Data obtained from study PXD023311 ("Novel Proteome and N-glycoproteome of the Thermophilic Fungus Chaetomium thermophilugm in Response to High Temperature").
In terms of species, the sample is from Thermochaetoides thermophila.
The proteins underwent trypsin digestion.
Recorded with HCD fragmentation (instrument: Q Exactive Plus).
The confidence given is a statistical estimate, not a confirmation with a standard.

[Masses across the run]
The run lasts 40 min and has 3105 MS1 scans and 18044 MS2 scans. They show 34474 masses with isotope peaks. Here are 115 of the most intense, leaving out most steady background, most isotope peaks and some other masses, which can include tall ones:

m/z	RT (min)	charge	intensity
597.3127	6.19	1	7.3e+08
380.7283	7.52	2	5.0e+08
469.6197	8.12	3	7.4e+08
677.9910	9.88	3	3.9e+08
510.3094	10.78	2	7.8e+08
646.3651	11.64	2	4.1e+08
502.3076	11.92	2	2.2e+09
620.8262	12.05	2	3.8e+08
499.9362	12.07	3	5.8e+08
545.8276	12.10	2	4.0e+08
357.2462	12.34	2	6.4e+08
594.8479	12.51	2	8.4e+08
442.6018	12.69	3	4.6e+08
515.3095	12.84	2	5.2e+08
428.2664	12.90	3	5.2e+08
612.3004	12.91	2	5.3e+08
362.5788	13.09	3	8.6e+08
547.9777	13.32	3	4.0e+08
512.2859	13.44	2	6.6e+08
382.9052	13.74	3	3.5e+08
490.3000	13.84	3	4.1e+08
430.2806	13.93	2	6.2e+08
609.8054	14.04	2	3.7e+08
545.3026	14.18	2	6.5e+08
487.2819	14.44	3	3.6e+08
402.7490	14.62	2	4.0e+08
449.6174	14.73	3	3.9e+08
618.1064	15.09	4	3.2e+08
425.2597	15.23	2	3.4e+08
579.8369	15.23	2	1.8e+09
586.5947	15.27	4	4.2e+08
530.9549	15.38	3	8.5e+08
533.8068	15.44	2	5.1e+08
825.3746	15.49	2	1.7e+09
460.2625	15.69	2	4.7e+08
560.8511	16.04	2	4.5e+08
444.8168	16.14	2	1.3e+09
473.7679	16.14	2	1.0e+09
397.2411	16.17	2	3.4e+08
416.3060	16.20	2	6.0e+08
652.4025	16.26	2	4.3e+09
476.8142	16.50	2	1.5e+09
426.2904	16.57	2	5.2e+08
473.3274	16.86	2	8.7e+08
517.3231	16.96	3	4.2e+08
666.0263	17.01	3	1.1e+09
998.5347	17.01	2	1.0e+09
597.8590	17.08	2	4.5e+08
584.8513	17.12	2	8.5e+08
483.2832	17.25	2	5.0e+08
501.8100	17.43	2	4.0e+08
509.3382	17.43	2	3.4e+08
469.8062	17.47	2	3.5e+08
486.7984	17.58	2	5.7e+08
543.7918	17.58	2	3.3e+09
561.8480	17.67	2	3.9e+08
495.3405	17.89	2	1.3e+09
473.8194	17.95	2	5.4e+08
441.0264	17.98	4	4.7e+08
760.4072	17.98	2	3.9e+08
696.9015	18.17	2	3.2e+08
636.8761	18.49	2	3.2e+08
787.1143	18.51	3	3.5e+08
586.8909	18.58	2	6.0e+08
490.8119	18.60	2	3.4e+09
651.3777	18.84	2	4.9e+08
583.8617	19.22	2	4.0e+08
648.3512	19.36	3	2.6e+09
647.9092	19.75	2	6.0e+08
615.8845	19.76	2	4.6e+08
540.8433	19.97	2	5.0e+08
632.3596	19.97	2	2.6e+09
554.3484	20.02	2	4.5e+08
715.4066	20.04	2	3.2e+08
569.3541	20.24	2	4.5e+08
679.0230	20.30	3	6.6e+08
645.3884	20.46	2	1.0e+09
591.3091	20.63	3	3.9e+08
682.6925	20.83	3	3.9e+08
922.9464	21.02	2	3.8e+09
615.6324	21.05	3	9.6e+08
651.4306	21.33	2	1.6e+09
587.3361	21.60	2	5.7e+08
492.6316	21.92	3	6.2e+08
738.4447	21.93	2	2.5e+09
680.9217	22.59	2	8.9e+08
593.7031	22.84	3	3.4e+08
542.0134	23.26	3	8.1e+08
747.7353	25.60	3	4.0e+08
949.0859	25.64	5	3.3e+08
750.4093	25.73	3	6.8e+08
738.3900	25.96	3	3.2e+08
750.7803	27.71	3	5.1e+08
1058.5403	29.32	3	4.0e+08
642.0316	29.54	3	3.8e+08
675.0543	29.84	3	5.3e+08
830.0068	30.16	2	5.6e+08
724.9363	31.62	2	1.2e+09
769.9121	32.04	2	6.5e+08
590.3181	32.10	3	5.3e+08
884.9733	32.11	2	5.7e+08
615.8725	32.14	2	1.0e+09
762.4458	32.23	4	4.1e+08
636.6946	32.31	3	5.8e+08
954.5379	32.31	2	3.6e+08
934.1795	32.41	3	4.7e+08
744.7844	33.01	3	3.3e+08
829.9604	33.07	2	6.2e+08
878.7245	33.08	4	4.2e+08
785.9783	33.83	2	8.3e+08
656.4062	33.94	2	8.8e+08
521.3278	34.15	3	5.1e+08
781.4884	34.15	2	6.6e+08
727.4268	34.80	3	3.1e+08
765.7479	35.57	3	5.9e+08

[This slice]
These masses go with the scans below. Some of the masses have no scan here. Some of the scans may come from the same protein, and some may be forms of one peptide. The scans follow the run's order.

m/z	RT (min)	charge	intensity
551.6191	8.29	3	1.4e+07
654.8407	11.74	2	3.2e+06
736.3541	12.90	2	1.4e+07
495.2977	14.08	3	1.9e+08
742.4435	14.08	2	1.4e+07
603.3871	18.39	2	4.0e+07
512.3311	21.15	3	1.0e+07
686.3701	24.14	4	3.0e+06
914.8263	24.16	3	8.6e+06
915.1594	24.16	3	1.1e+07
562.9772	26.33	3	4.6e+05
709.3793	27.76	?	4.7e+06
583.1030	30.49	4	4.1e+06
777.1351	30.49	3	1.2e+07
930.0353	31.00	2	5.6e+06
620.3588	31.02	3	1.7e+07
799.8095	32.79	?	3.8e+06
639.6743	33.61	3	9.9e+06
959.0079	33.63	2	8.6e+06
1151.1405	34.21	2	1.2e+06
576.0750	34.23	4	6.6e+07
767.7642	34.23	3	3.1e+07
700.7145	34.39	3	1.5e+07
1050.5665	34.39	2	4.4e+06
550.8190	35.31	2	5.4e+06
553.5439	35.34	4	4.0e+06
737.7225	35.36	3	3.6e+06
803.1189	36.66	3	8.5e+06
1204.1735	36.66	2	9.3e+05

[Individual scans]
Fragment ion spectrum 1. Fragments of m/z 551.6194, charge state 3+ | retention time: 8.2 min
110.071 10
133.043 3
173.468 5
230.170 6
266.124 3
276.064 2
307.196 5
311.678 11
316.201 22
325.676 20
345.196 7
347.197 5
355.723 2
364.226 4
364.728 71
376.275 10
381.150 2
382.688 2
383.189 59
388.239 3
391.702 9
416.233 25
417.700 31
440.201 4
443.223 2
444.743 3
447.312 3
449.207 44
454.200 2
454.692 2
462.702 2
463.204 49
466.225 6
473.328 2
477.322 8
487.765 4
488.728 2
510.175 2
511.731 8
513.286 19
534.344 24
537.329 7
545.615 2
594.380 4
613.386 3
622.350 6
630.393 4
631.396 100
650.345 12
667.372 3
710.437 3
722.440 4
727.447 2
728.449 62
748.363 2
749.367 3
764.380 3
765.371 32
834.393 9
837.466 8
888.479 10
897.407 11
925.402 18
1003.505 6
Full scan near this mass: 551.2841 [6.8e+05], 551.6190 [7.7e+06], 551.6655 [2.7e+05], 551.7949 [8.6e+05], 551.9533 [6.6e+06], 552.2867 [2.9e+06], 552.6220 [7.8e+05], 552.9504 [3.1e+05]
Top candidate: (+229.16)-DAPHDC(+57.02)PPGTK(+229.16) (99%)
From: Uncharacterized protein (CTHT_0014760, G0S1T6, Chaetomium thermophilum)
What each peak is: 110.071 -> imm. H, 133.043 -> imm. C(cam), 230.170 -> tag ion, 276.064 -> int DC(+57.02), 307.196 -> y4-18^2, 316.201 -> y4^2, 325.676 -> b4^2, 345.196 -> b1, 355.723 -> y5-18^2, 364.728 -> y5^2, 376.275 -> y1, 383.189 -> b5^2, 388.239 -> a2, 416.233 -> b2, 444.743 -> y6^2, 454.200 -> b6-18^2, 463.204 -> b6^2, 477.322 -> y2, 510.175 -> int PHDC(+57.02), 511.731 -> b7^2, 513.286 -> b3, 534.344 -> y3, 545.615 -> precursor-18^3, 613.386 -> y4-18, 622.350 -> a4, 631.396 -> y4, 650.345 -> b4, 710.437 -> y5-18, 728.449 -> y5, 765.371 -> b5, 888.479 -> y6, 897.407 -> a6, 925.402 -> b6, 1003.505 -> y7

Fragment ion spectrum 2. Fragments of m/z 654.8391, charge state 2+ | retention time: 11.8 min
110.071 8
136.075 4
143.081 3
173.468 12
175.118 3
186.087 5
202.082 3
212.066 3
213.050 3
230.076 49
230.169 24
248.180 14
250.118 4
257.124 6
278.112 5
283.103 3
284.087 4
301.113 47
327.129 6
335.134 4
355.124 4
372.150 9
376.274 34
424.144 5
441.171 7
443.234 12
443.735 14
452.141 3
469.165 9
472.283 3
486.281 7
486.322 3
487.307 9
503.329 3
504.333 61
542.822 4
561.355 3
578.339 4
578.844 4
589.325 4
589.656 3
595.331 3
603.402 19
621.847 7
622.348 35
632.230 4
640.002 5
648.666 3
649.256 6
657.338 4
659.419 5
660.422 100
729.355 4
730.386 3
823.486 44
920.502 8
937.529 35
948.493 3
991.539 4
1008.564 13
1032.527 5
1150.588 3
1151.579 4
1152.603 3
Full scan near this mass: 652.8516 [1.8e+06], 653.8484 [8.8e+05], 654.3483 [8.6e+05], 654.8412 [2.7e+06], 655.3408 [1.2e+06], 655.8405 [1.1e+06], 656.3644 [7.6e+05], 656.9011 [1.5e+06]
Top candidate: DNAANYGVQK(+229.16) (99%)
From: NADH-ubiquinone oxidoreductase 49 kDa subunit-like protein (CTHT_0057080, G0SCG0, Chaetomium thermophilum)
What each peak is: 136.075 -> imm. Y, 143.081 -> int AA, 186.087 -> int NA, 202.082 -> a2, 212.066 -> b2-18, 213.050 -> b2-17, 230.076 -> b2, 230.169 -> tag ion, 250.118 -> int NY-28, 257.124 -> int NAA, 278.112 -> int NY, 283.103 -> b3-18, 284.087 -> b3-17, 301.113 -> b3, 335.134 -> int NYG, 355.124 -> b4-17, 372.150 -> b4, 376.274 -> y1, 469.165 -> b5-17, 486.322 -> y2-18, 487.307 -> y2-17, 504.333 -> y2, 603.402 -> y3, 632.230 -> b6-17, 649.256 -> b6, 660.422 -> y4, 823.486 -> y5, 920.502 -> y6-17, 937.529 -> y6, 991.539 -> y7-17, 1008.564 -> y7

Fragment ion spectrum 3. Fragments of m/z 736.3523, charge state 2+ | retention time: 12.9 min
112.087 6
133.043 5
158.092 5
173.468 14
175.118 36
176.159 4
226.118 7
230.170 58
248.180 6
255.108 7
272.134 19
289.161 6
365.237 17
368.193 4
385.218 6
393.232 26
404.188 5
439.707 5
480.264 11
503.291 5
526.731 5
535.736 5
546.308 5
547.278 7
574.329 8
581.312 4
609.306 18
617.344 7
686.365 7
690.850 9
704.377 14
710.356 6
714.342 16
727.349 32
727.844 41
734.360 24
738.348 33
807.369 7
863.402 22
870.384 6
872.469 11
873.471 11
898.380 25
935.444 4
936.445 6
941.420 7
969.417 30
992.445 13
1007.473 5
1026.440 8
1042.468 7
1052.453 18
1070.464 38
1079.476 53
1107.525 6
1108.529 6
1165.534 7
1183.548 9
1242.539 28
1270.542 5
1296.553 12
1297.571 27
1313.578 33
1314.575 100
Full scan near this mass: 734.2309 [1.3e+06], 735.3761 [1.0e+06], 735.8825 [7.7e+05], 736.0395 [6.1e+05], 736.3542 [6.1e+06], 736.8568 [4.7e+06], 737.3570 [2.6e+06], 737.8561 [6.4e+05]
Top candidate: (+229.16)-YSEEC(+57.02)ATLNR (99%)
From: BRO domain-containing protein 1 (CTHT_0034070, G0S639, Chaetomium thermophilum)
What each peak is: 112.087 -> imm. R-17, 133.043 -> imm. C(cam), 158.092 -> y1-17, 175.118 -> y1, 230.170 -> tag ion, 272.134 -> y2-17, 289.161 -> y2, 365.237 -> a1, 385.218 -> y3-17, 393.232 -> b1, 480.264 -> b2, 503.291 -> y4, 574.329 -> y5, 581.312 -> a3, 609.306 -> b3, 710.356 -> a4, 727.349 -> precursor-18^2, 727.844 -> precursor-17^2, 734.360 -> y6, 738.348 -> b4, 863.402 -> y7, 870.384 -> a5, 898.380 -> b5, 941.420 -> a6, 969.417 -> b6, 992.445 -> y8, 1042.468 -> a7, 1052.453 -> b7-18, 1070.464 -> b7, 1079.476 -> y9, 1165.534 -> b8-18, 1183.548 -> b8

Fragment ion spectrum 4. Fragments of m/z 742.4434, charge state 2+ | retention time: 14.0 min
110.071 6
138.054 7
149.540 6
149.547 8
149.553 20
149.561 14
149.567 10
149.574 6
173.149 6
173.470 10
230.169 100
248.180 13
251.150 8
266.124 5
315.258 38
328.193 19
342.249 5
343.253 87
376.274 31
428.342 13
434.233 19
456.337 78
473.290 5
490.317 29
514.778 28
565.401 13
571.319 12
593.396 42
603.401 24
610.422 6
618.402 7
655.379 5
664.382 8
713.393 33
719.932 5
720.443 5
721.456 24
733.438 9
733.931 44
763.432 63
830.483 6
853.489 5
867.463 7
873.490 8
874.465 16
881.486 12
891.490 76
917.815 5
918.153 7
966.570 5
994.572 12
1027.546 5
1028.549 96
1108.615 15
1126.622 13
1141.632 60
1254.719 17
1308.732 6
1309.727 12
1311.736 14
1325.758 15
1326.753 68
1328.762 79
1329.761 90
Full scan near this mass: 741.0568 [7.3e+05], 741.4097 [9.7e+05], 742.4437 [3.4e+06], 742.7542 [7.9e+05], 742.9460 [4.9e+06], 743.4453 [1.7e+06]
Top candidate: (+229.16)-IIHQC(+57.02)LNK(+229.16) (99%)
From: NADH-ubiquinone oxidoreductase 49 kDa subunit-like protein (CTHT_0057080, G0SCG0, Chaetomium thermophilum)
What each peak is: 110.071 -> imm. H, 230.169 -> tag ion, 251.150 -> int IH, 266.124 -> int HQ, 315.258 -> a1, 343.253 -> b1, 376.274 -> y1, 428.342 -> a2, 456.337 -> b2, 473.290 -> y2-17, 490.317 -> y2, 514.778 -> y6^2, 565.401 -> a3, 571.319 -> y7^2, 593.396 -> b3, 603.401 -> y3, 721.456 -> b4, 733.438 -> precursor-18^2, 733.931 -> precursor-17^2, 763.432 -> y4, 853.489 -> a5, 874.465 -> y5-17, 881.486 -> b5, 891.490 -> y5, 966.570 -> a6, 994.572 -> b6, 1028.549 -> y6, 1108.615 -> b7, 1141.632 -> y7

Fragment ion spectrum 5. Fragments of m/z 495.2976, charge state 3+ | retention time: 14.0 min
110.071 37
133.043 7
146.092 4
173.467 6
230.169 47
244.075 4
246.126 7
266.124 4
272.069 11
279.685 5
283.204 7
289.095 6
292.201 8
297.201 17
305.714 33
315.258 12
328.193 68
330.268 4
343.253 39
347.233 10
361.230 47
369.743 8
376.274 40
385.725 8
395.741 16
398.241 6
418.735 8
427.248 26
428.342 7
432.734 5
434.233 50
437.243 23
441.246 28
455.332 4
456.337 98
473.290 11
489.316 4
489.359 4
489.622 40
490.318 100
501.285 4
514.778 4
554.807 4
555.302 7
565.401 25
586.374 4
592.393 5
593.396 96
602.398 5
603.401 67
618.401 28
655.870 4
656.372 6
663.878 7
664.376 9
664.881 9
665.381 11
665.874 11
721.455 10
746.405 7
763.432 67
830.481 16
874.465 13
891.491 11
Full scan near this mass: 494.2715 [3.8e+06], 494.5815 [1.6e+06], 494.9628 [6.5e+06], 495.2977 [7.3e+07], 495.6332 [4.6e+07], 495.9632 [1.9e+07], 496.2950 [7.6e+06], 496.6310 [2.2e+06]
The same neutral mass as scan 4, in a different charge state and at about the same time. The peaks in common include scan 4's b3, b4, y1, y2, y3, y4, y5 and y6^2.
Top candidate: (+229.16)-IIHQC(+57.02)LNK(+229.16) (99%)
From: NADH-ubiquinone oxidoreductase 49 kDa subunit-like protein (CTHT_0057080, G0SCG0, Chaetomium thermophilum)
What each peak is: 110.071 -> imm. H, 133.043 -> imm. C(cam), 230.169 -> tag ion, 266.124 -> int HQ, 289.095 -> int QC(+57.02), 297.201 -> b3^2, 315.258 -> a1, 343.253 -> b1, 361.230 -> b4^2, 376.274 -> y1, 428.342 -> a2, 432.734 -> b5-17^2, 441.246 -> b5^2, 456.337 -> b2, 473.290 -> y2-17, 489.622 -> precursor-17^3, 490.318 -> y2, 514.778 -> y6^2, 554.807 -> b7^2, 565.401 -> a3, 586.374 -> y3-17, 593.396 -> b3, 603.401 -> y3, 721.455 -> b4, 746.405 -> y4-17, 763.432 -> y4, 874.465 -> y5-17, 891.491 -> y5

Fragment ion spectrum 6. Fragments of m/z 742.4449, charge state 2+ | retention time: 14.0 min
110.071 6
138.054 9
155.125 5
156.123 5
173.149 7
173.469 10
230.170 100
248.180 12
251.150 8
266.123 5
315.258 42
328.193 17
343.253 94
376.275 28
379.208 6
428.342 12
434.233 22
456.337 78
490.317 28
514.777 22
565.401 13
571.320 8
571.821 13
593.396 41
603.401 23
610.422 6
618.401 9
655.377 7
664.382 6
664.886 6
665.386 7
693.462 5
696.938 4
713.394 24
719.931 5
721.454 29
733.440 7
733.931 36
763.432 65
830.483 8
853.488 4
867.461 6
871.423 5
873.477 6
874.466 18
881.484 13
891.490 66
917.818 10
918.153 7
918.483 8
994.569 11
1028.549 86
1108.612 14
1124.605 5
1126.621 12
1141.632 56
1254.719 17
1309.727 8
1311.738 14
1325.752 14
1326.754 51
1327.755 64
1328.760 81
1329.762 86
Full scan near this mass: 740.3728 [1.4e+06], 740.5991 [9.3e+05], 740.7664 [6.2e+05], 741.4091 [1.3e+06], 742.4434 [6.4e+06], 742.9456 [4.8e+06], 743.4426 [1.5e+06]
The same precursor as scan 4 and at about the same time. Shared peaks include that scan's y2, y3, y4, y5, y6, y6^2, y7 and y7^2.
Top candidate: (+229.16)-IIHQC(+57.02)LNK(+229.16) (99%)
From: NADH-ubiquinone oxidoreductase 49 kDa subunit-like protein (CTHT_0057080, G0SCG0, Chaetomium thermophilum)
What each peak is: 110.071 -> imm. H, 230.170 -> tag ion, 251.150 -> int IH, 266.123 -> int HQ, 315.258 -> a1, 343.253 -> b1, 376.275 -> y1, 379.208 -> int IHQ, 428.342 -> a2, 456.337 -> b2, 490.317 -> y2, 514.777 -> y6^2, 565.401 -> a3, 571.320 -> y7^2, 593.396 -> b3, 603.401 -> y3, 693.462 -> a4, 721.454 -> b4, 733.440 -> precursor-18^2, 733.931 -> precursor-17^2, 763.432 -> y4, 853.488 -> a5, 874.466 -> y5-17, 881.484 -> b5, 891.490 -> y5, 994.569 -> b6, 1028.549 -> y6, 1108.612 -> b7, 1124.605 -> y7-17, 1141.632 -> y7

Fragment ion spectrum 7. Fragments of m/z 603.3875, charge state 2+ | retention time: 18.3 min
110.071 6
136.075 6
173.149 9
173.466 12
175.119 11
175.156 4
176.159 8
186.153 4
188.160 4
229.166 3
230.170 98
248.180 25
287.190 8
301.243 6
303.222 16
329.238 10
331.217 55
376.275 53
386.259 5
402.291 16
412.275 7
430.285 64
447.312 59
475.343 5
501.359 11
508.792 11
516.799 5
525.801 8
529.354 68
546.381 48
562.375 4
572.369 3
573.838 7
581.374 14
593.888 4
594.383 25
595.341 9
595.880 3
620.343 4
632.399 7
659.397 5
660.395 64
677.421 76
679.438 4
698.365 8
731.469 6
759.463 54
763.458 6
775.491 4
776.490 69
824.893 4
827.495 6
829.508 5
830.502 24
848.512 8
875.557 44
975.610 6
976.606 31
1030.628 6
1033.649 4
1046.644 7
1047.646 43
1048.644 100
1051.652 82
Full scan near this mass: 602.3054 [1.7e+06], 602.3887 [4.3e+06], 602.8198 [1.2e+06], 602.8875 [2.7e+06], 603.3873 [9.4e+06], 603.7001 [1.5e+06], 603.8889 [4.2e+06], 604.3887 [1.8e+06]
Top candidate: (+229.16)-TVVMVAK(+229.16) (99%)
From: non-specific serine/threonine protein kinase (CTHT_0045140, G0S9A6, Chaetomium thermophilum)
What each peak is: 230.170 -> tag ion, 303.222 -> a1, 331.217 -> b1, 376.275 -> y1, 402.291 -> a2, 412.275 -> b2-18, 430.285 -> b2, 447.312 -> y2, 501.359 -> a3, 529.354 -> b3, 546.381 -> y3, 594.383 -> precursor-18^2, 632.399 -> a4, 660.395 -> b4, 677.421 -> y4, 731.469 -> a5, 759.463 -> b5, 776.490 -> y5, 830.502 -> b6, 875.557 -> y6

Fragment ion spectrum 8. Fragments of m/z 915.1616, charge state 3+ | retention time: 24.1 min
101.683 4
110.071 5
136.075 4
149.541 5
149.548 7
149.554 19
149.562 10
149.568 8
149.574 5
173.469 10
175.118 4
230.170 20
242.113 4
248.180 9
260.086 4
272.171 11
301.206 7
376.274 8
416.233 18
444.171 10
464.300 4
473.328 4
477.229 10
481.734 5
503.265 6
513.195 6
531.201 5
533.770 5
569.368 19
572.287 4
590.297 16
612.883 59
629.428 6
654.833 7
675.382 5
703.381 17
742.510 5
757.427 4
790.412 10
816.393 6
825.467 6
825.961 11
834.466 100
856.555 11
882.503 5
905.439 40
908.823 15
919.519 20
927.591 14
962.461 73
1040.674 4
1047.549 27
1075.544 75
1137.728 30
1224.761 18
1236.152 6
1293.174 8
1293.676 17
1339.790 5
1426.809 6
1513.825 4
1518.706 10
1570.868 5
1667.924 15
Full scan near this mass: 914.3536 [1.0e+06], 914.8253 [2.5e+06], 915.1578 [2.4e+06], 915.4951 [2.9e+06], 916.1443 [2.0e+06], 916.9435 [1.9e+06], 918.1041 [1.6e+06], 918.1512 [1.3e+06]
Top candidate: (+229.16)-ADSSLSDGLPGSSDSPLANIK(+229.16)PR with an M+1 precursor (99%)
From: Putative WD repeat protein (CTHT_0047760, G0SAT9, Chaetomium thermophilum)
What each peak is: 175.118 -> y1, 230.170 -> tag ion, 242.113 -> int PGS, 260.086 -> int SDG, 272.171 -> y2, 301.206 -> b1, 416.233 -> b2, 444.171 -> int PGSSD, 464.300 -> y6^2, 503.265 -> b3, 531.201 -> int PGSSDS, 569.368 -> y8^2, 572.287 -> b4-18, 590.297 -> b4, 612.883 -> y9^2, 629.428 -> y3, 675.382 -> a5, 703.381 -> b5, 742.510 -> y4, 757.427 -> y12^2, 790.412 -> b6, 825.467 -> y14-18^2, 825.961 -> y14-18^2 13C, 834.466 -> y14^2, 856.555 -> y5, 905.439 -> b7, 908.823 -> precursor-18^3, 919.519 -> y16^2, 927.591 -> y6, 962.461 -> b8, 1040.674 -> y7, 1047.549 -> a9, 1075.544 -> b9, 1137.728 -> y8, 1224.761 -> y9, 1236.152 -> b21^2, 1339.790 -> y10, 1426.809 -> y11, 1518.706 -> b14, 1570.868 -> y13, 1667.924 -> y14

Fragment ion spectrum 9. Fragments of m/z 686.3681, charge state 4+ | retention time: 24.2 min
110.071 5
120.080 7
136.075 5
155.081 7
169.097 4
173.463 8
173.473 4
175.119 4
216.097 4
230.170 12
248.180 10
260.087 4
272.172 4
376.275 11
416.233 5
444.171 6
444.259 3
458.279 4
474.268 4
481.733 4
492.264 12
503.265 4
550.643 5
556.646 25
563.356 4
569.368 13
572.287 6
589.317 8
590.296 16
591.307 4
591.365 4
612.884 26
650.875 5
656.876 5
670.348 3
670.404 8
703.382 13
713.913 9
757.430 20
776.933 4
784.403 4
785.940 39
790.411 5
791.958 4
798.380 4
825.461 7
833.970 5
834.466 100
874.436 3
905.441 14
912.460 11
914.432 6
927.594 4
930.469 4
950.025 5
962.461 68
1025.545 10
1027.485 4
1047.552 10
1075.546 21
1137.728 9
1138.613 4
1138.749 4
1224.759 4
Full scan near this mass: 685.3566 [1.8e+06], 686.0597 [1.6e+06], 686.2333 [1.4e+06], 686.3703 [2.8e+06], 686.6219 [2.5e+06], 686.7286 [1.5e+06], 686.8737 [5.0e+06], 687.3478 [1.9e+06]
Top candidate: (+229.16)-ADSSLSDGLPGSSDSPLANIK(+229.16)PR (99%)
From: Putative WD repeat protein (CTHT_0047760, G0SAT9, Chaetomium thermophilum)
What each peak is: 155.081 -> int PG, 175.119 -> y1, 230.170 -> tag ion, 260.087 -> int SDG, 272.172 -> y2, 416.233 -> b2, 444.171 -> int PGSSD, 503.265 -> b3, 556.646 -> y14^3, 569.368 -> y8^2, 572.287 -> b4-18, 590.296 -> b4, 612.884 -> y9^2, 670.404 -> y10^2, 703.382 -> b5, 713.913 -> y11^2, 757.430 -> y12^2, 776.933 -> y13-18^2, 785.940 -> y13^2, 790.411 -> b6, 825.461 -> y14-18^2, 834.466 -> y14^2, 905.441 -> b7, 927.594 -> y6, 962.461 -> b8, 1047.552 -> a9, 1075.546 -> b9, 1137.728 -> y8, 1224.759 -> y9

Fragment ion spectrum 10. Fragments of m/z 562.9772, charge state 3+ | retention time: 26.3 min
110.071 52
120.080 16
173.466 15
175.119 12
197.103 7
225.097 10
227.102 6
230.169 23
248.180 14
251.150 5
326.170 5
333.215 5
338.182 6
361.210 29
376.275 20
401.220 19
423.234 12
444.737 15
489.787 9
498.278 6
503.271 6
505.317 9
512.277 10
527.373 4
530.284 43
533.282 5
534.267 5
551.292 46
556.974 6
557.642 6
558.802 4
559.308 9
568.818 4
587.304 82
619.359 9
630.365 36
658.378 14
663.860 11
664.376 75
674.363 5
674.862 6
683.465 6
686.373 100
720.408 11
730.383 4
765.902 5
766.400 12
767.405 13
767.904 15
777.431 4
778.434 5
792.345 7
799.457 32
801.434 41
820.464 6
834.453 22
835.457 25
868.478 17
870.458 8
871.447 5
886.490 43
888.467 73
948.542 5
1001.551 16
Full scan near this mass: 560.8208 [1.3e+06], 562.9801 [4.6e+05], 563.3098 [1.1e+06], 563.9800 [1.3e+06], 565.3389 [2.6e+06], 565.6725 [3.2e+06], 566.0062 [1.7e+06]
Top candidate: (+229.16)-MPEVISHLQTFR (99%)
From: Arp2/3 complex 34 kDa subunit (CTHT_0003440, G0RZM0, Chaetomium thermophilum)
What each peak is: 110.071 -> imm. H, 120.080 -> imm. F, 175.119 -> y1, 197.103 -> int SH-28, 225.097 -> int SH, 227.102 -> int PE, 230.169 -> tag ion, 251.150 -> int HL, 326.170 -> int PEV, 333.215 -> a1, 338.182 -> int ISH, 361.210 -> b1, 401.220 -> y6^2, 423.234 -> y3, 444.737 -> y7^2, 503.271 -> b7-18^2, 512.277 -> b7^2, 533.282 -> y4-18, 534.267 -> y4-17, 551.292 -> y4, 556.974 -> precursor-18^3, 559.308 -> a3, 568.818 -> b8^2, 587.304 -> b3, 658.378 -> a4, 663.860 -> y11^2, 664.376 -> y5, 674.363 -> b10-18^2, 674.862 -> b10-17^2, 686.373 -> b4, 799.457 -> b5, 801.434 -> y6, 868.478 -> b6-18, 870.458 -> y7-18, 871.447 -> y7-17, 886.490 -> b6, 888.467 -> y7, 1001.551 -> y8

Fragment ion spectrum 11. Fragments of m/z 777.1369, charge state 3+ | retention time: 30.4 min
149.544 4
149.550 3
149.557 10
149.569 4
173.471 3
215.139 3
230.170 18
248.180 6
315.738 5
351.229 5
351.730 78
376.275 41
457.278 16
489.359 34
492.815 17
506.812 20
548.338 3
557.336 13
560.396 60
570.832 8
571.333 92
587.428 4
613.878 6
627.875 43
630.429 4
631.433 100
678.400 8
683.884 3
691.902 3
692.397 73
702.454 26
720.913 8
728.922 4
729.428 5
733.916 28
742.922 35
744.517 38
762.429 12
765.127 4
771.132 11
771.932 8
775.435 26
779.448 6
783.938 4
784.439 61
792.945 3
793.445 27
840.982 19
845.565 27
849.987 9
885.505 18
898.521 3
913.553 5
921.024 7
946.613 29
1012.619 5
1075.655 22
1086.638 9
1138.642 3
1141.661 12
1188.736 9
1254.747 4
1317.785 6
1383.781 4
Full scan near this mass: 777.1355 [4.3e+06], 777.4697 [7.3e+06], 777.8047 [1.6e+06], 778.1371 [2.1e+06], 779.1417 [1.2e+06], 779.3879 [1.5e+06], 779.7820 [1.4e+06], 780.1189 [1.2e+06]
Top candidate: (+229.16)-K(+229.16)DPNVEIETTIAALK(+229.16) (99%)
From: NADP-dependent oxidoreductase domain-containing protein (CTHT_0067010, G0SGN7, Chaetomium thermophilum)
What each peak is: 215.139 -> int TI, 230.170 -> tag ion, 351.730 -> b2^2, 376.275 -> y1, 457.278 -> b4^2, 489.359 -> y2, 506.812 -> b5^2, 560.396 -> y3, 571.333 -> b6^2, 587.428 -> b1, 627.875 -> b7^2, 631.433 -> y4, 683.884 -> b8-17^2, 692.397 -> b8^2, 702.454 -> b2, 733.916 -> b9-18^2, 742.922 -> b9^2, 744.517 -> y5, 771.132 -> precursor-18^3, 784.439 -> b10-18^2, 793.445 -> b10^2, 840.982 -> b11-18^2, 845.565 -> y6, 849.987 -> b11^2, 885.505 -> b12^2, 913.553 -> b4, 921.024 -> b13^2, 946.613 -> y7, 1012.619 -> b5, 1075.655 -> y8, 1141.661 -> b6, 1188.736 -> y9, 1254.747 -> b7, 1317.785 -> y10, 1383.781 -> b8

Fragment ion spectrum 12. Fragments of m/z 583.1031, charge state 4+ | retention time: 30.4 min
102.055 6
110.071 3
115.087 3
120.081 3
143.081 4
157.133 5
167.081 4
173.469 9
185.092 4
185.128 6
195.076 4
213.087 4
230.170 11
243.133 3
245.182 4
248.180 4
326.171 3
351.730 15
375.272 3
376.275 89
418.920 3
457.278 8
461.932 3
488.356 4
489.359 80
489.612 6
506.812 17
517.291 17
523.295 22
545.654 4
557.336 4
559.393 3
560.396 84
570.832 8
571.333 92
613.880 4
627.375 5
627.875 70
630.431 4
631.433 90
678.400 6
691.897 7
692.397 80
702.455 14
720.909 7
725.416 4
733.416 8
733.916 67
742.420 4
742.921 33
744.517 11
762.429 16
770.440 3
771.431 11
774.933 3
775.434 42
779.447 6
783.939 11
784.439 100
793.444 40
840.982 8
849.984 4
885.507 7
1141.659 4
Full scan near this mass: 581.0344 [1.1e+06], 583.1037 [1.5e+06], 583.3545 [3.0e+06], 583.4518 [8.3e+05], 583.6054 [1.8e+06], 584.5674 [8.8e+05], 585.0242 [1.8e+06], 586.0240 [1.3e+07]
Same neutral mass as scan 11, in a different charge state and at about the same time. The peaks in common include scan 11's b10^2, b11^2, b12^2, y1, y2, y3, y4 and y5.
Top candidate: (+229.16)-K(+229.16)DPNVEIETTIAALK(+229.16) (99%)
From: NADP-dependent oxidoreductase domain-containing protein (CTHT_0067010, G0SGN7, Chaetomium thermophilum)
What each peak is: 102.055 -> imm. E, 115.087 -> int AA-28, 143.081 -> int AA, 157.133 -> int IA-28, 185.092 -> int DP-28, 185.128 -> int IA, 213.087 -> int DP, 230.170 -> tag ion, 243.133 -> int EI, 245.182 -> y2^2, 351.730 -> b2^2, 376.275 -> y1, 457.278 -> b4^2, 489.359 -> y2, 506.812 -> b5^2, 560.396 -> y3, 571.333 -> b6^2, 627.875 -> b7^2, 631.433 -> y4, 692.397 -> b8^2, 702.455 -> b2, 733.916 -> b9-18^2, 742.921 -> b9^2, 744.517 -> y5, 784.439 -> b10-18^2, 793.444 -> b10^2, 840.982 -> b11-18^2, 849.984 -> b11^2, 885.507 -> b12^2, 1141.659 -> b6

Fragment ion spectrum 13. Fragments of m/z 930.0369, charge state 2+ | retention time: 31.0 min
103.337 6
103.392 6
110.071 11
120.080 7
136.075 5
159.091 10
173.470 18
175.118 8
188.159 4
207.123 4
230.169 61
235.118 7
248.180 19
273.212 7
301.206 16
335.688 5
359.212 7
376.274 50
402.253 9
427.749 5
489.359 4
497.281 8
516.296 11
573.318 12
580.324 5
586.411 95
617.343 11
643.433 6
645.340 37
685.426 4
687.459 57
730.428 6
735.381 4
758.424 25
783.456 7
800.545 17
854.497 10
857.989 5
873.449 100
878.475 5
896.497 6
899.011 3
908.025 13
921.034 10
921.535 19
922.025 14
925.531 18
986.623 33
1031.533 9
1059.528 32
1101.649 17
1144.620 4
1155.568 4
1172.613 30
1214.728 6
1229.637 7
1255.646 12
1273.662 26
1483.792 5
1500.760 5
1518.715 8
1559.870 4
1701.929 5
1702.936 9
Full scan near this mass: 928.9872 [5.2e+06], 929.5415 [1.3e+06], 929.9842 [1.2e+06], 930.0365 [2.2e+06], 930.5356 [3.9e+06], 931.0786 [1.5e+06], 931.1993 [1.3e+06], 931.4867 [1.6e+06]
Top candidate: (+229.16)-ATNEIDWITPLK(+229.16) (99%)
From: BRO domain-containing protein 1 (CTHT_0034070, G0S639, Chaetomium thermophilum)
What each peak is: 159.091 -> imm. W, 230.169 -> tag ion, 273.212 -> a1, 301.206 -> b1, 376.274 -> y1, 402.253 -> b2, 489.359 -> y2, 516.296 -> b3, 586.411 -> y3, 617.343 -> a4, 645.340 -> b4, 687.459 -> y4, 730.428 -> a5, 758.424 -> b5, 800.545 -> y5, 873.449 -> b6, 921.034 -> precursor-18^2, 921.535 -> precursor-18^2 13C, 986.623 -> y6, 1031.533 -> a7, 1059.528 -> b7, 1101.649 -> y7, 1144.620 -> a8, 1172.613 -> b8, 1214.728 -> y8, 1255.646 -> b9-18, 1273.662 -> b9, 1483.792 -> b11

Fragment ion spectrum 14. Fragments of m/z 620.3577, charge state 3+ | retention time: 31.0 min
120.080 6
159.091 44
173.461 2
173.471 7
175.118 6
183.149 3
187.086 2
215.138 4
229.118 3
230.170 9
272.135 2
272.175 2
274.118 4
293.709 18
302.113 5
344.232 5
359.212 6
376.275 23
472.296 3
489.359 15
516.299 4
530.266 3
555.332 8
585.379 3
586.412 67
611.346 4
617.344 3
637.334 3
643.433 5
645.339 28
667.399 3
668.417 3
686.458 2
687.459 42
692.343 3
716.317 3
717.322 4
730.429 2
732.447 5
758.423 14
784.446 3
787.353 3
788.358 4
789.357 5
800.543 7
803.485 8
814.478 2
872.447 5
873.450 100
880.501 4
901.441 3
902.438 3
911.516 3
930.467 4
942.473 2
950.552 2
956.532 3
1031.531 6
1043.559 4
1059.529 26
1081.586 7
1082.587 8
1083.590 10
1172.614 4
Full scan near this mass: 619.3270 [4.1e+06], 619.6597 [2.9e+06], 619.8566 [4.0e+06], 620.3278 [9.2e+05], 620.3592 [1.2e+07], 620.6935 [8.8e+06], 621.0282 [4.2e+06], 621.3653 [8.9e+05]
The same neutral mass as scan 13, at another charge and at about the same time. The peaks in common include scan 13's b6, b7, b8, y1, y2, y3, y4 and y5.
Top candidate: (+229.16)-ATNEIDWITPLK(+229.16) (99%)
From: BRO domain-containing protein 1 (CTHT_0034070, G0S639, Chaetomium thermophilum)
What each peak is: 159.091 -> imm. W, 215.138 -> int IT, 229.118 -> int ID, 230.170 -> tag ion, 274.118 -> int DW-28, 293.709 -> y3^2, 302.113 -> int DW, 344.232 -> y4^2, 376.275 -> y1, 489.359 -> y2, 516.299 -> b3, 586.412 -> y3, 617.344 -> a4, 645.339 -> b4, 687.459 -> y4, 730.429 -> a5, 758.423 -> b5, 800.543 -> y5, 873.450 -> b6, 1031.531 -> a7, 1059.529 -> b7, 1172.614 -> b8
Probable second peptide in the scan: (+229.16)-EPVIDTALAFC(+57.02)YAR, charge 3, m/z 618.99; its peaks: 175.118 -> y1, 555.332 -> b3, 668.417 -> b4, 716.317 -> y5, 787.353 -> y6

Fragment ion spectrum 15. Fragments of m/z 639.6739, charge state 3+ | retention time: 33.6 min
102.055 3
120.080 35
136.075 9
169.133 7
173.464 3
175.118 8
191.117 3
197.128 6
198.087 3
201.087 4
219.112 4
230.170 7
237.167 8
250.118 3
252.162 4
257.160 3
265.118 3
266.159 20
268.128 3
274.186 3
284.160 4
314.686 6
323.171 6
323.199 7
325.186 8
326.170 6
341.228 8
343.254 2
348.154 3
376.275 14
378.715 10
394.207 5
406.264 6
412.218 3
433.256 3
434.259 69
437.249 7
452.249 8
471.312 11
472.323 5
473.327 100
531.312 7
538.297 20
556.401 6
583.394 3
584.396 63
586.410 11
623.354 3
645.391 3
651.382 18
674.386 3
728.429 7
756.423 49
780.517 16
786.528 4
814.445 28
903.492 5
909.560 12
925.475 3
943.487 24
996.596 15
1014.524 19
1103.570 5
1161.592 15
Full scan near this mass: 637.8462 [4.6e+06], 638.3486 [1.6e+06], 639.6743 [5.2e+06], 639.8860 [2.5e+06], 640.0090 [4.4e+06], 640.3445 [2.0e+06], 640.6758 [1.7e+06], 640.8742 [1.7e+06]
Top candidate: (+229.16)-GFPPQFAEYLTYVR (99%)
From: non-specific serine/threonine protein kinase (CTHT_0045140, G0S9A6, Chaetomium thermophilum)
What each peak is: 102.055 -> imm. E, 120.080 -> imm. F, 136.075 -> imm. Y, 175.118 -> y1, 191.117 -> int FA-28, 201.087 -> int AE, 219.112 -> int FA, 230.170 -> tag ion, 257.160 -> y2-17, 265.118 -> int TY, 274.186 -> y2, 323.171 -> int PPQ, 348.154 -> int FAE, 406.264 -> a2, 434.259 -> b2, 437.249 -> y3, 531.312 -> b3, 538.297 -> y4, 651.382 -> y5, 728.429 -> a5, 756.423 -> b5, 814.445 -> y6, 903.492 -> b6, 925.475 -> y7-18, 943.487 -> y7, 1014.524 -> y8, 1103.570 -> b8, 1161.592 -> y9

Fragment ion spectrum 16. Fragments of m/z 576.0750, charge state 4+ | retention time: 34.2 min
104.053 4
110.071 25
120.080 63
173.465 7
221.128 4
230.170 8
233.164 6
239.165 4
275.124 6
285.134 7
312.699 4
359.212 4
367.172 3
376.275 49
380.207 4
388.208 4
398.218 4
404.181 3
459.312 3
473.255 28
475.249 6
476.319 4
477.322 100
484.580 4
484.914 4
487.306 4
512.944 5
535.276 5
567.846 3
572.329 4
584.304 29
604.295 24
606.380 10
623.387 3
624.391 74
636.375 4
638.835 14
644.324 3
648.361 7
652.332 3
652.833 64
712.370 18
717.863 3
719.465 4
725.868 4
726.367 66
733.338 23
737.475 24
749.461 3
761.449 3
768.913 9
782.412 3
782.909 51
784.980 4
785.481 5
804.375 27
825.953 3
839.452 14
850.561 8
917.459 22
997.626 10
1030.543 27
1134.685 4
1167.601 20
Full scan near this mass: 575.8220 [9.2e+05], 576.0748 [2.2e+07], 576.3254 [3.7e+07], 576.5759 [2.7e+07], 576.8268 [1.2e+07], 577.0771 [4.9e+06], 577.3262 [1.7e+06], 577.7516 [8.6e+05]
Top candidate: (+229.16)-ENMEALIHHFLLFTK(+229.16) (99%)
From: NADH-ubiquinone oxidoreductase 49 kDa subunit-like protein (CTHT_0057080, G0SCG0, Chaetomium thermophilum)
What each peak is: 104.053 -> imm. M, 110.071 -> imm. H, 120.080 -> imm. F, 230.170 -> tag ion, 239.165 -> y2^2, 275.124 -> int HH, 285.134 -> int HF, 312.699 -> y3^2, 359.212 -> b1, 376.275 -> y1, 388.208 -> int IHH, 398.218 -> int HFL, 459.312 -> y2-18, 473.255 -> b2, 477.322 -> y2, 484.580 -> b10^3, 484.914 -> b10^3 13C, 535.276 -> int IHHF, 567.846 -> y7^2, 584.304 -> b8^2, 604.295 -> b3, 606.380 -> y3-18, 624.391 -> y3, 636.375 -> y8^2, 644.324 -> b9-17^2, 648.361 -> y14^3, 652.833 -> b9^2, 719.465 -> y4-18, 726.367 -> b10^2, 733.338 -> b4, 737.475 -> y4, 749.461 -> y10^2, 782.909 -> b11^2, 784.980 -> y11^2, 785.481 -> y11^2 13C, 804.375 -> b5, 839.452 -> b12^2, 850.561 -> y5, 917.459 -> b6, 997.626 -> y6, 1030.543 -> b7, 1134.685 -> y7, 1167.601 -> b8

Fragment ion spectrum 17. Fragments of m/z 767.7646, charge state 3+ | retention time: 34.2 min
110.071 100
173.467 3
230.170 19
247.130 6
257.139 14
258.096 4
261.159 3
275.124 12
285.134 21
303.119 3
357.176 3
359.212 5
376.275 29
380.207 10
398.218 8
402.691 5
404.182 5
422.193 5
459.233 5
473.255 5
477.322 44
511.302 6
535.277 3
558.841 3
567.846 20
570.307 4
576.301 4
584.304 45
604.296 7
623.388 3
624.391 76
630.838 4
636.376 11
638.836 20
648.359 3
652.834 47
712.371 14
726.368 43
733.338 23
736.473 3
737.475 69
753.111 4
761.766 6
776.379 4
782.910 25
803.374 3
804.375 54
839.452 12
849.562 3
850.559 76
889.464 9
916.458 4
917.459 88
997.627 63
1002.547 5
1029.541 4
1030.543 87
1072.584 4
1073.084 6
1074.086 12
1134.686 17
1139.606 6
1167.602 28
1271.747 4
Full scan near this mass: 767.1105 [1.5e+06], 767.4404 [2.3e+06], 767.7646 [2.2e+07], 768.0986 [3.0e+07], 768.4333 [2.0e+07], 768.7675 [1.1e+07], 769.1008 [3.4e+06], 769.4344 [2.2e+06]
Same neutral mass as scan 16, in a different charge state and at about the same time. Shared peaks include scan 16's y3, y4, y5, y6, y7, y7^2, y8^2 and y14^3.
Top candidate: (+229.16)-ENMEALIHHFLLFTK(+229.16) (99%)
From: NADH-ubiquinone oxidoreductase 49 kDa subunit-like protein (CTHT_0057080, G0SCG0, Chaetomium thermophilum)
What each peak is: 110.071 -> imm. H, 230.170 -> tag ion, 247.130 -> int HH-28, 257.139 -> int HF-28, 261.159 -> int FL, 275.124 -> int HH, 285.134 -> int HF, 359.212 -> b1, 376.275 -> y1, 398.218 -> int HFL, 422.193 -> int HHF, 473.255 -> b2, 477.322 -> y2, 511.302 -> int HFLL, 535.277 -> int IHHF, 558.841 -> y7-18^2, 567.846 -> y7^2, 576.301 -> a3, 584.304 -> b8^2, 604.296 -> b3, 624.391 -> y3, 636.376 -> y8^2, 648.359 -> y14^3, 652.834 -> b9^2, 726.368 -> b10^2, 733.338 -> b4, 737.475 -> y4, 761.766 -> precursor-18^3, 776.379 -> a5, 782.910 -> b11^2, 804.375 -> b5, 839.452 -> b12^2, 850.559 -> y5, 889.464 -> a6, 917.459 -> b6, 997.627 -> y6, 1002.547 -> a7, 1030.543 -> b7, 1134.686 -> y7, 1139.606 -> a8, 1167.602 -> b8, 1271.747 -> y8

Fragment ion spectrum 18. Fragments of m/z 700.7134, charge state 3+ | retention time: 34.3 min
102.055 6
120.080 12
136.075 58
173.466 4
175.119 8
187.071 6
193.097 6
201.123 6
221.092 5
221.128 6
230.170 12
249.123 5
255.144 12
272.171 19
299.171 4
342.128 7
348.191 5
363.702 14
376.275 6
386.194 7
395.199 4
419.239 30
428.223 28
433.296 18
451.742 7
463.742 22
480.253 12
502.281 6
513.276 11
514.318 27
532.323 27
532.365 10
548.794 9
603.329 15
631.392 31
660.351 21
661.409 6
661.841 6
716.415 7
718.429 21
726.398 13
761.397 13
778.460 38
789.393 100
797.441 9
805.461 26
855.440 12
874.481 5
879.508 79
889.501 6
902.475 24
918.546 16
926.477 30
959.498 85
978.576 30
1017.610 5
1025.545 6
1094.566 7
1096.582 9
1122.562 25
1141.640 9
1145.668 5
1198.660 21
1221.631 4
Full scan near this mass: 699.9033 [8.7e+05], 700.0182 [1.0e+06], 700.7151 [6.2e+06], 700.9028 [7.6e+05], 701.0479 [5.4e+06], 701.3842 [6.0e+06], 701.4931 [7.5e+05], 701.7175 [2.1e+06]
Top candidate: (+229.16)-NTGTGEIGYVTFVLFPR (99%)
From: Arp2/3 complex 34 kDa subunit (CTHT_0003440, G0RZM0, Chaetomium thermophilum)
What each peak is: 102.055 -> imm. E, 120.080 -> imm. F, 136.075 -> imm. Y, 175.119 -> y1, 187.071 -> int GE, 193.097 -> int GY-28, 201.123 -> int VT, 221.092 -> int GY, 221.128 -> int TF-28, 230.170 -> tag ion, 249.123 -> int TF, 255.144 -> y2-17, 272.171 -> y2, 348.191 -> int VTF, 419.239 -> y3, 502.281 -> b3, 532.323 -> y4, 603.329 -> b4, 631.392 -> y5, 660.351 -> b5, 761.397 -> a6, 778.460 -> y6, 789.393 -> b6, 874.481 -> a7, 879.508 -> y7, 902.475 -> b7, 959.498 -> b8, 978.576 -> y8, 1094.566 -> a9, 1122.562 -> b9, 1141.640 -> y9, 1198.660 -> y10, 1221.631 -> b10

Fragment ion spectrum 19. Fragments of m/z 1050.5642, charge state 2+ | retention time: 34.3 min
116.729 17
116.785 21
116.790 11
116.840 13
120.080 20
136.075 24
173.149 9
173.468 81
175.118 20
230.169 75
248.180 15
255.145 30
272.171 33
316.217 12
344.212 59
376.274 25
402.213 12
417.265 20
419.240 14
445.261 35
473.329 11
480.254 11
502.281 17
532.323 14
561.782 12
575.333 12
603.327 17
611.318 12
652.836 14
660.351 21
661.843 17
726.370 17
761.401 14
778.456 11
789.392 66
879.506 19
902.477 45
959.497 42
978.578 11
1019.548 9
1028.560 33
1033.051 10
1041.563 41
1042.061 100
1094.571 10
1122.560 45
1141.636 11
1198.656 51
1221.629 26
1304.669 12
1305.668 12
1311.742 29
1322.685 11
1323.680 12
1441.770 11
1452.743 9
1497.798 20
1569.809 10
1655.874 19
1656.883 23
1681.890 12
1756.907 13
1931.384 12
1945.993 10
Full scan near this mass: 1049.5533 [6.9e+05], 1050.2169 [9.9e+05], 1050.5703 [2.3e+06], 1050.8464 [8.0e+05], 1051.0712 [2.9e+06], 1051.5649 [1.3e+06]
Same neutral mass as scan 18, at another charge and at about the same time. The peaks in common include scan 18's y2, y3, y4, y6, y7, y8, y9 and y10.
Top candidate: (+229.16)-NTGTGEIGYVTFVLFPR (99%)
From: Arp2/3 complex 34 kDa subunit (CTHT_0003440, G0RZM0, Chaetomium thermophilum)
What each peak is: 120.080 -> imm. F, 136.075 -> imm. Y, 175.118 -> y1, 230.169 -> tag ion, 255.145 -> y2-17, 272.171 -> y2, 316.217 -> a1, 344.212 -> b1, 402.213 -> y3-17, 417.265 -> a2, 419.240 -> y3, 445.261 -> b2, 502.281 -> b3, 532.323 -> y4, 575.333 -> a4, 603.327 -> b4, 660.351 -> b5, 761.401 -> a6, 778.456 -> y6, 789.392 -> b6, 879.506 -> y7, 902.477 -> b7, 959.497 -> b8, 978.578 -> y8, 1041.563 -> precursor-18^2, 1042.061 -> precursor-17^2, 1094.571 -> a9, 1122.560 -> b9, 1141.636 -> y9, 1198.656 -> y10, 1221.629 -> b10, 1304.669 -> b11-18, 1305.668 -> b11-18 13C, 1311.742 -> y11, 1322.685 -> b11, 1323.680 -> b11 13C, 1497.798 -> y13, 1655.874 -> y15, 1656.883 -> y15 13C, 1681.890 -> b14, 1756.907 -> y16

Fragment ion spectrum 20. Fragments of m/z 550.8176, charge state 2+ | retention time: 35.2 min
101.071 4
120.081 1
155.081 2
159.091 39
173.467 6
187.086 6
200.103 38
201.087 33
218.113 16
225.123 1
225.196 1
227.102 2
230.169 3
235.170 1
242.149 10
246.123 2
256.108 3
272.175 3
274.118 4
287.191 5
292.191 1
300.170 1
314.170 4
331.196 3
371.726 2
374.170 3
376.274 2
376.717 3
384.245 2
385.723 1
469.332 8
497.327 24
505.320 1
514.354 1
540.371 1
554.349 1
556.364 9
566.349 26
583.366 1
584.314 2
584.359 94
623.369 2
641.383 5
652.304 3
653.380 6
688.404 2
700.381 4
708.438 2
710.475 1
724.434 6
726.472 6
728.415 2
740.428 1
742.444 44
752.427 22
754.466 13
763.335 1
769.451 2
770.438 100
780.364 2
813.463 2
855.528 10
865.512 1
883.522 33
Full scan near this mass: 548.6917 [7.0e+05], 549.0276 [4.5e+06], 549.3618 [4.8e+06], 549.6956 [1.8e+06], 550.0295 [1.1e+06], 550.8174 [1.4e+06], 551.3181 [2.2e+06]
Top candidate: (+229.16)-GPLSWLQA (99%)
From: Uncharacterized protein (CTHT_0014760, G0S1T6, Chaetomium thermophilum)
What each peak is: 101.071 -> imm. Q, 159.091 -> imm. W, 200.103 -> y2-18, 201.087 -> y2-17, 218.113 -> y2, 230.169 -> tag ion, 242.149 -> int LQ, 246.123 -> int SW-28, 256.108 -> int SW-18, 272.175 -> int WL-28, 274.118 -> int SW, 287.191 -> b1, 300.170 -> int WL, 314.170 -> y3-17, 331.196 -> y3, 384.245 -> b2, 469.332 -> a3, 497.327 -> b3, 556.364 -> a4, 566.349 -> b4-18, 584.359 -> b4, 742.444 -> a5, 752.427 -> b5-18, 770.438 -> b5, 855.528 -> a6, 865.512 -> b6-18, 883.522 -> b6

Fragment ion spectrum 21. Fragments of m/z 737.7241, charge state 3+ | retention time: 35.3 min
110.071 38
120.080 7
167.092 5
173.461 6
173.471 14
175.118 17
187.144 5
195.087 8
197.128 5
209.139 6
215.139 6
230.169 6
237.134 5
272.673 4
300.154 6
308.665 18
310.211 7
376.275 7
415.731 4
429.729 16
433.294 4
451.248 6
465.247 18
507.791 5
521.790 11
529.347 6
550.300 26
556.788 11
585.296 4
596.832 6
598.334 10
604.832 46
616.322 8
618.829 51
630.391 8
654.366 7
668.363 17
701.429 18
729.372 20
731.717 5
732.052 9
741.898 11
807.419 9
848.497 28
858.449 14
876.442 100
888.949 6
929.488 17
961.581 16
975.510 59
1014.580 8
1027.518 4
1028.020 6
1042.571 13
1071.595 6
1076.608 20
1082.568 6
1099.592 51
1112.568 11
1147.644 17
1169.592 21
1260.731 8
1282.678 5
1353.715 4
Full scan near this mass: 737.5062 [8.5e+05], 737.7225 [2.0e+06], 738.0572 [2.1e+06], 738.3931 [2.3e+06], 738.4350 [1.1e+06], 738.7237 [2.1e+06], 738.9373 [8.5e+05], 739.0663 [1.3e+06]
Top candidate: (+229.16)-RDDLEALGHVFMYFLR (99%)
From: non-specific serine/threonine protein kinase (CTHT_0045140, G0S9A6, Chaetomium thermophilum)
What each peak is: 110.071 -> imm. H, 120.080 -> imm. F, 167.092 -> int GH-28, 175.118 -> y1, 195.087 -> int GH, 209.139 -> int HV-28, 230.169 -> tag ion, 237.134 -> int HV, 300.154 -> b3-17^2, 308.665 -> b3^2, 429.729 -> b5^2, 465.247 -> b6^2, 521.790 -> b7^2, 550.300 -> b8^2, 556.788 -> y8^2, 585.296 -> y9^2, 598.334 -> y4, 616.322 -> b3, 618.829 -> b9^2, 668.363 -> b10^2, 729.372 -> y5, 731.717 -> precursor-18^3, 732.052 -> precursor-17^3, 741.898 -> b11^2, 807.419 -> b12^2, 858.449 -> b5, 876.442 -> y6, 888.949 -> b13^2, 929.488 -> b6, 975.510 -> y7, 1014.580 -> a7, 1042.571 -> b7, 1071.595 -> a8, 1082.568 -> b8-17, 1099.592 -> b8, 1112.568 -> y8, 1169.592 -> y9, 1282.678 -> y10, 1353.715 -> y11

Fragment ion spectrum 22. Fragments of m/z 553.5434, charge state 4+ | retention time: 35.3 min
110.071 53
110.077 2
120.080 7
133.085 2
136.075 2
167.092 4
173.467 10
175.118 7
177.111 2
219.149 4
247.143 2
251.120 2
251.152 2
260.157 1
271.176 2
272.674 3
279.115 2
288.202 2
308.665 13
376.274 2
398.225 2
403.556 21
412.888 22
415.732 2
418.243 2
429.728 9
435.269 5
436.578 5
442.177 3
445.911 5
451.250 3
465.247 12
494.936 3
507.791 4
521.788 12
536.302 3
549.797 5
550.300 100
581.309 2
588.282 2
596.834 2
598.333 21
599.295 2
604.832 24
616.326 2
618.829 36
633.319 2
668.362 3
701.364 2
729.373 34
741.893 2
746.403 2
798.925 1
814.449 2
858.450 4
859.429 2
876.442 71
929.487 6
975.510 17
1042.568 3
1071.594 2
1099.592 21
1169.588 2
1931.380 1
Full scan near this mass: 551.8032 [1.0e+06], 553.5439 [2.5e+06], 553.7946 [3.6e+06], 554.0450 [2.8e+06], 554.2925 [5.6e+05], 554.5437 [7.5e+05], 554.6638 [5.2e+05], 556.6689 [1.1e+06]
Same neutral mass as scan 21, in a different charge state and at about the same time. The peaks in common include that scan's b10^2, b11^2, y1, y4, y5, y6, y7 and y9.
Top candidate: (+229.16)-RDDLEALGHVFMYFLR (99%)
From: non-specific serine/threonine protein kinase (CTHT_0045140, G0S9A6, Chaetomium thermophilum)
What each peak is: 110.071 -> imm. H, 120.080 -> imm. F, 136.075 -> imm. Y, 175.118 -> y1, 219.149 -> int VF-28, 247.143 -> int VF, 251.120 -> int FM-28, 251.152 -> b2^2, 271.176 -> y2-17, 279.115 -> int FM, 288.202 -> y2, 308.665 -> b3^2, 412.888 -> b9^3, 418.243 -> y3-17, 429.728 -> b5^2, 435.269 -> y3, 442.177 -> int FMY, 445.911 -> b10^3, 465.247 -> b6^2, 494.936 -> b11^3, 521.788 -> b7^2, 550.300 -> b8^2, 581.309 -> y4-17, 598.333 -> y4, 599.295 -> b3-17, 616.326 -> b3, 618.829 -> b9^2, 668.362 -> b10^2, 729.373 -> y5, 741.893 -> b11^2, 858.450 -> b5, 876.442 -> y6, 929.487 -> b6, 975.510 -> y7, 1042.568 -> b7, 1071.594 -> a8, 1099.592 -> b8, 1169.588 -> y9

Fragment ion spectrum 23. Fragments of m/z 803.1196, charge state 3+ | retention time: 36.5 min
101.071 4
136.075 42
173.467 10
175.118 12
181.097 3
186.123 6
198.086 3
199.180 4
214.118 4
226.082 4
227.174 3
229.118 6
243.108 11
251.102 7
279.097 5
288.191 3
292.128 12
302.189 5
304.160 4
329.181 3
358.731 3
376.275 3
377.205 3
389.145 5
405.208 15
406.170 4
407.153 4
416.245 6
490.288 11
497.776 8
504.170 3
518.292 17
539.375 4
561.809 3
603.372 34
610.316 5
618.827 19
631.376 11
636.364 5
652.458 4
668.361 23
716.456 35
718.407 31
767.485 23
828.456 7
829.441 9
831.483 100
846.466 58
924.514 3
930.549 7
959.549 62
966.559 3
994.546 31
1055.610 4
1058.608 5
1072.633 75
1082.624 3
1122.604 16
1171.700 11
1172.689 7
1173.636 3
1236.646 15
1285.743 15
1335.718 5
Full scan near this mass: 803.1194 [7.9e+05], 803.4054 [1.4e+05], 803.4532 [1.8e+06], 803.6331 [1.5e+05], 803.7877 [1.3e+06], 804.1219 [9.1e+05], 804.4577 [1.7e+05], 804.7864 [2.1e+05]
Top candidate: (+229.16)-M(+15.99)LLLDYQNVLIQSILTER (99%)
From: Arp2/3 complex 34 kDa subunit (CTHT_0003440, G0RZM0, Chaetomium thermophilum)
What each peak is: 101.071 -> imm. Q, 136.075 -> imm. Y, 175.118 -> y1, 186.123 -> int NV-28, 199.180 -> int LL-28, 214.118 -> int NV, 227.174 -> int LL, 229.118 -> int LD, 243.108 -> int QN, 251.102 -> int DY-28, 279.097 -> int DY, 292.128 -> int YQ, 304.160 -> y2, 329.181 -> int IQS, 377.205 -> b1, 405.208 -> y3, 406.170 -> int YQN, 407.153 -> int DYQ, 490.288 -> b2, 518.292 -> y4, 539.375 -> b3-64, 603.372 -> b3, 631.376 -> y5, 652.458 -> b4-64, 716.456 -> b4, 718.407 -> y6, 767.485 -> b5-64, 828.456 -> y7-18, 829.441 -> y7-17, 831.483 -> b5, 846.466 -> y7, 930.549 -> b6-64, 959.549 -> y8, 994.546 -> b6, 1055.610 -> y9-17, 1058.608 -> b7-64, 1072.633 -> y9, 1122.604 -> b7, 1171.700 -> y10, 1236.646 -> b8, 1285.743 -> y11, 1335.718 -> b9

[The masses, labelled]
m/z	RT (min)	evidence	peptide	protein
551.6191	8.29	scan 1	(+229.16)-DAPHDC(+57.02)PPGTK(+229.16)	Uncharacterized protein (G0S1T6)
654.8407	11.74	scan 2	DNAANYGVQK(+229.16)	NADH-ubiquinone oxidoreductase 49 kDa subunit-like protein (G0SCG0)
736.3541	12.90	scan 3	(+229.16)-YSEEC(+57.02)ATLNR	BRO domain-containing protein 1 (G0S639)
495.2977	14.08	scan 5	(+229.16)-IIHQC(+57.02)LNK(+229.16)	NADH-ubiquinone oxidoreductase 49 kDa subunit-like protein (G0SCG0)
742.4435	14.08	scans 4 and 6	(+229.16)-IIHQC(+57.02)LNK(+229.16)	NADH-ubiquinone oxidoreductase 49 kDa subunit-like protein (G0SCG0)
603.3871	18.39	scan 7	(+229.16)-TVVMVAK(+229.16)	non-specific serine/threonine protein kinase (G0S9A6)
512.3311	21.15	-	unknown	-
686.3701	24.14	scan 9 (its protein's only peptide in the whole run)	(+229.16)-ADSSLSDGLPGSSDSPLANIK(+229.16)PR	Putative WD repeat protein (G0SAT9) (rests on one peptide)
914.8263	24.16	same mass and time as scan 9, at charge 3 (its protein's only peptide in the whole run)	(+229.16)-ADSSLSDGLPGSSDSPLANIK(+229.16)PR	Putative WD repeat protein (G0SAT9) (rests on one peptide)
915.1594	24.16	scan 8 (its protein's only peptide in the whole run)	(+229.16)-ADSSLSDGLPGSSDSPLANIK(+229.16)PR with an M+1 precursor	Putative WD repeat protein (G0SAT9) (rests on one peptide)
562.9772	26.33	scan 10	(+229.16)-MPEVISHLQTFR	Arp2/3 complex 34 kDa subunit (G0RZM0)
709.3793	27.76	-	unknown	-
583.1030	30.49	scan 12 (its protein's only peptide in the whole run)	(+229.16)-K(+229.16)DPNVEIETTIAALK(+229.16)	NADP-dependent oxidoreductase domain-containing protein (G0SGN7) (rests on one peptide)
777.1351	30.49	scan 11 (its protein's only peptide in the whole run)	(+229.16)-K(+229.16)DPNVEIETTIAALK(+229.16)	NADP-dependent oxidoreductase domain-containing protein (G0SGN7) (rests on one peptide)
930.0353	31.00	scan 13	(+229.16)-ATNEIDWITPLK(+229.16)	BRO domain-containing protein 1 (G0S639)
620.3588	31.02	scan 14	(+229.16)-ATNEIDWITPLK(+229.16)	BRO domain-containing protein 1 (G0S639)
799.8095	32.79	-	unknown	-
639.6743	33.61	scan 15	(+229.16)-GFPPQFAEYLTYVR	non-specific serine/threonine protein kinase (G0S9A6)
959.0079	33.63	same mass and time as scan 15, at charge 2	(+229.16)-GFPPQFAEYLTYVR	non-specific serine/threonine protein kinase (G0S9A6)
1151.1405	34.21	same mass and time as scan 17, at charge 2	(+229.16)-ENMEALIHHFLLFTK(+229.16)	NADH-ubiquinone oxidoreductase 49 kDa subunit-like protein (G0SCG0)
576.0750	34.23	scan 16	(+229.16)-ENMEALIHHFLLFTK(+229.16)	NADH-ubiquinone oxidoreductase 49 kDa subunit-like protein (G0SCG0)
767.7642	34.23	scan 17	(+229.16)-ENMEALIHHFLLFTK(+229.16)	NADH-ubiquinone oxidoreductase 49 kDa subunit-like protein (G0SCG0)
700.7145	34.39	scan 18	(+229.16)-NTGTGEIGYVTFVLFPR	Arp2/3 complex 34 kDa subunit (G0RZM0)
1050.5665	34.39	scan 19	(+229.16)-NTGTGEIGYVTFVLFPR	Arp2/3 complex 34 kDa subunit (G0RZM0)
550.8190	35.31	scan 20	(+229.16)-GPLSWLQA	Uncharacterized protein (G0S1T6)
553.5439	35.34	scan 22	(+229.16)-RDDLEALGHVFMYFLR	non-specific serine/threonine protein kinase (G0S9A6)
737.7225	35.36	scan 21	(+229.16)-RDDLEALGHVFMYFLR	non-specific serine/threonine protein kinase (G0S9A6)
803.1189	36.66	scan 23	(+229.16)-M(+15.99)LLLDYQNVLIQSILTER	Arp2/3 complex 34 kDa subunit (G0RZM0)
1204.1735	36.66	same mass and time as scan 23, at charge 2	(+229.16)-M(+15.99)LLLDYQNVLIQSILTER	Arp2/3 complex 34 kDa subunit (G0RZM0)

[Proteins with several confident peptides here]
- Scans 1 and 20: 2 peptides of Uncharacterized protein (CTHT_0014760, G0S1T6, Chaetomium thermophilum). These scans cover residues 157-167 and 576-583 of its 583 residues.
- Scans 2, 4, 5, 6, 16 and 17: 3 peptides of NADH-ubiquinone oxidoreductase 49 kDa subunit-like protein (CTHT_0057080, G0SCG0, Chaetomium thermophilum). These scans cover residues 89-98, 386-393 and 416-430 of its 506 residues.
- Scans 3, 13 and 14: 2 peptides of BRO domain-containing protein 1 (CTHT_0034070, G0S639, Chaetomium thermophilum). These scans cover residues 15-26 and 40-49 of its 963 residues.
- Scans 7, 15, 21 and 22: 3 peptides of non-specific serine/threonine protein kinase (CTHT_0045140, G0S9A6, Chaetomium thermophilum). These scans cover residues 94-100, 185-200 and 235-248 of its 444 residues.
- Scans 10, 18, 19 and 23: 3 peptides of Arp2/3 complex 34 kDa subunit (CTHT_0003440, G0RZM0, Chaetomium thermophilum). These scans cover residues 1-18, 232-248 and 255-266 of its 319 residues.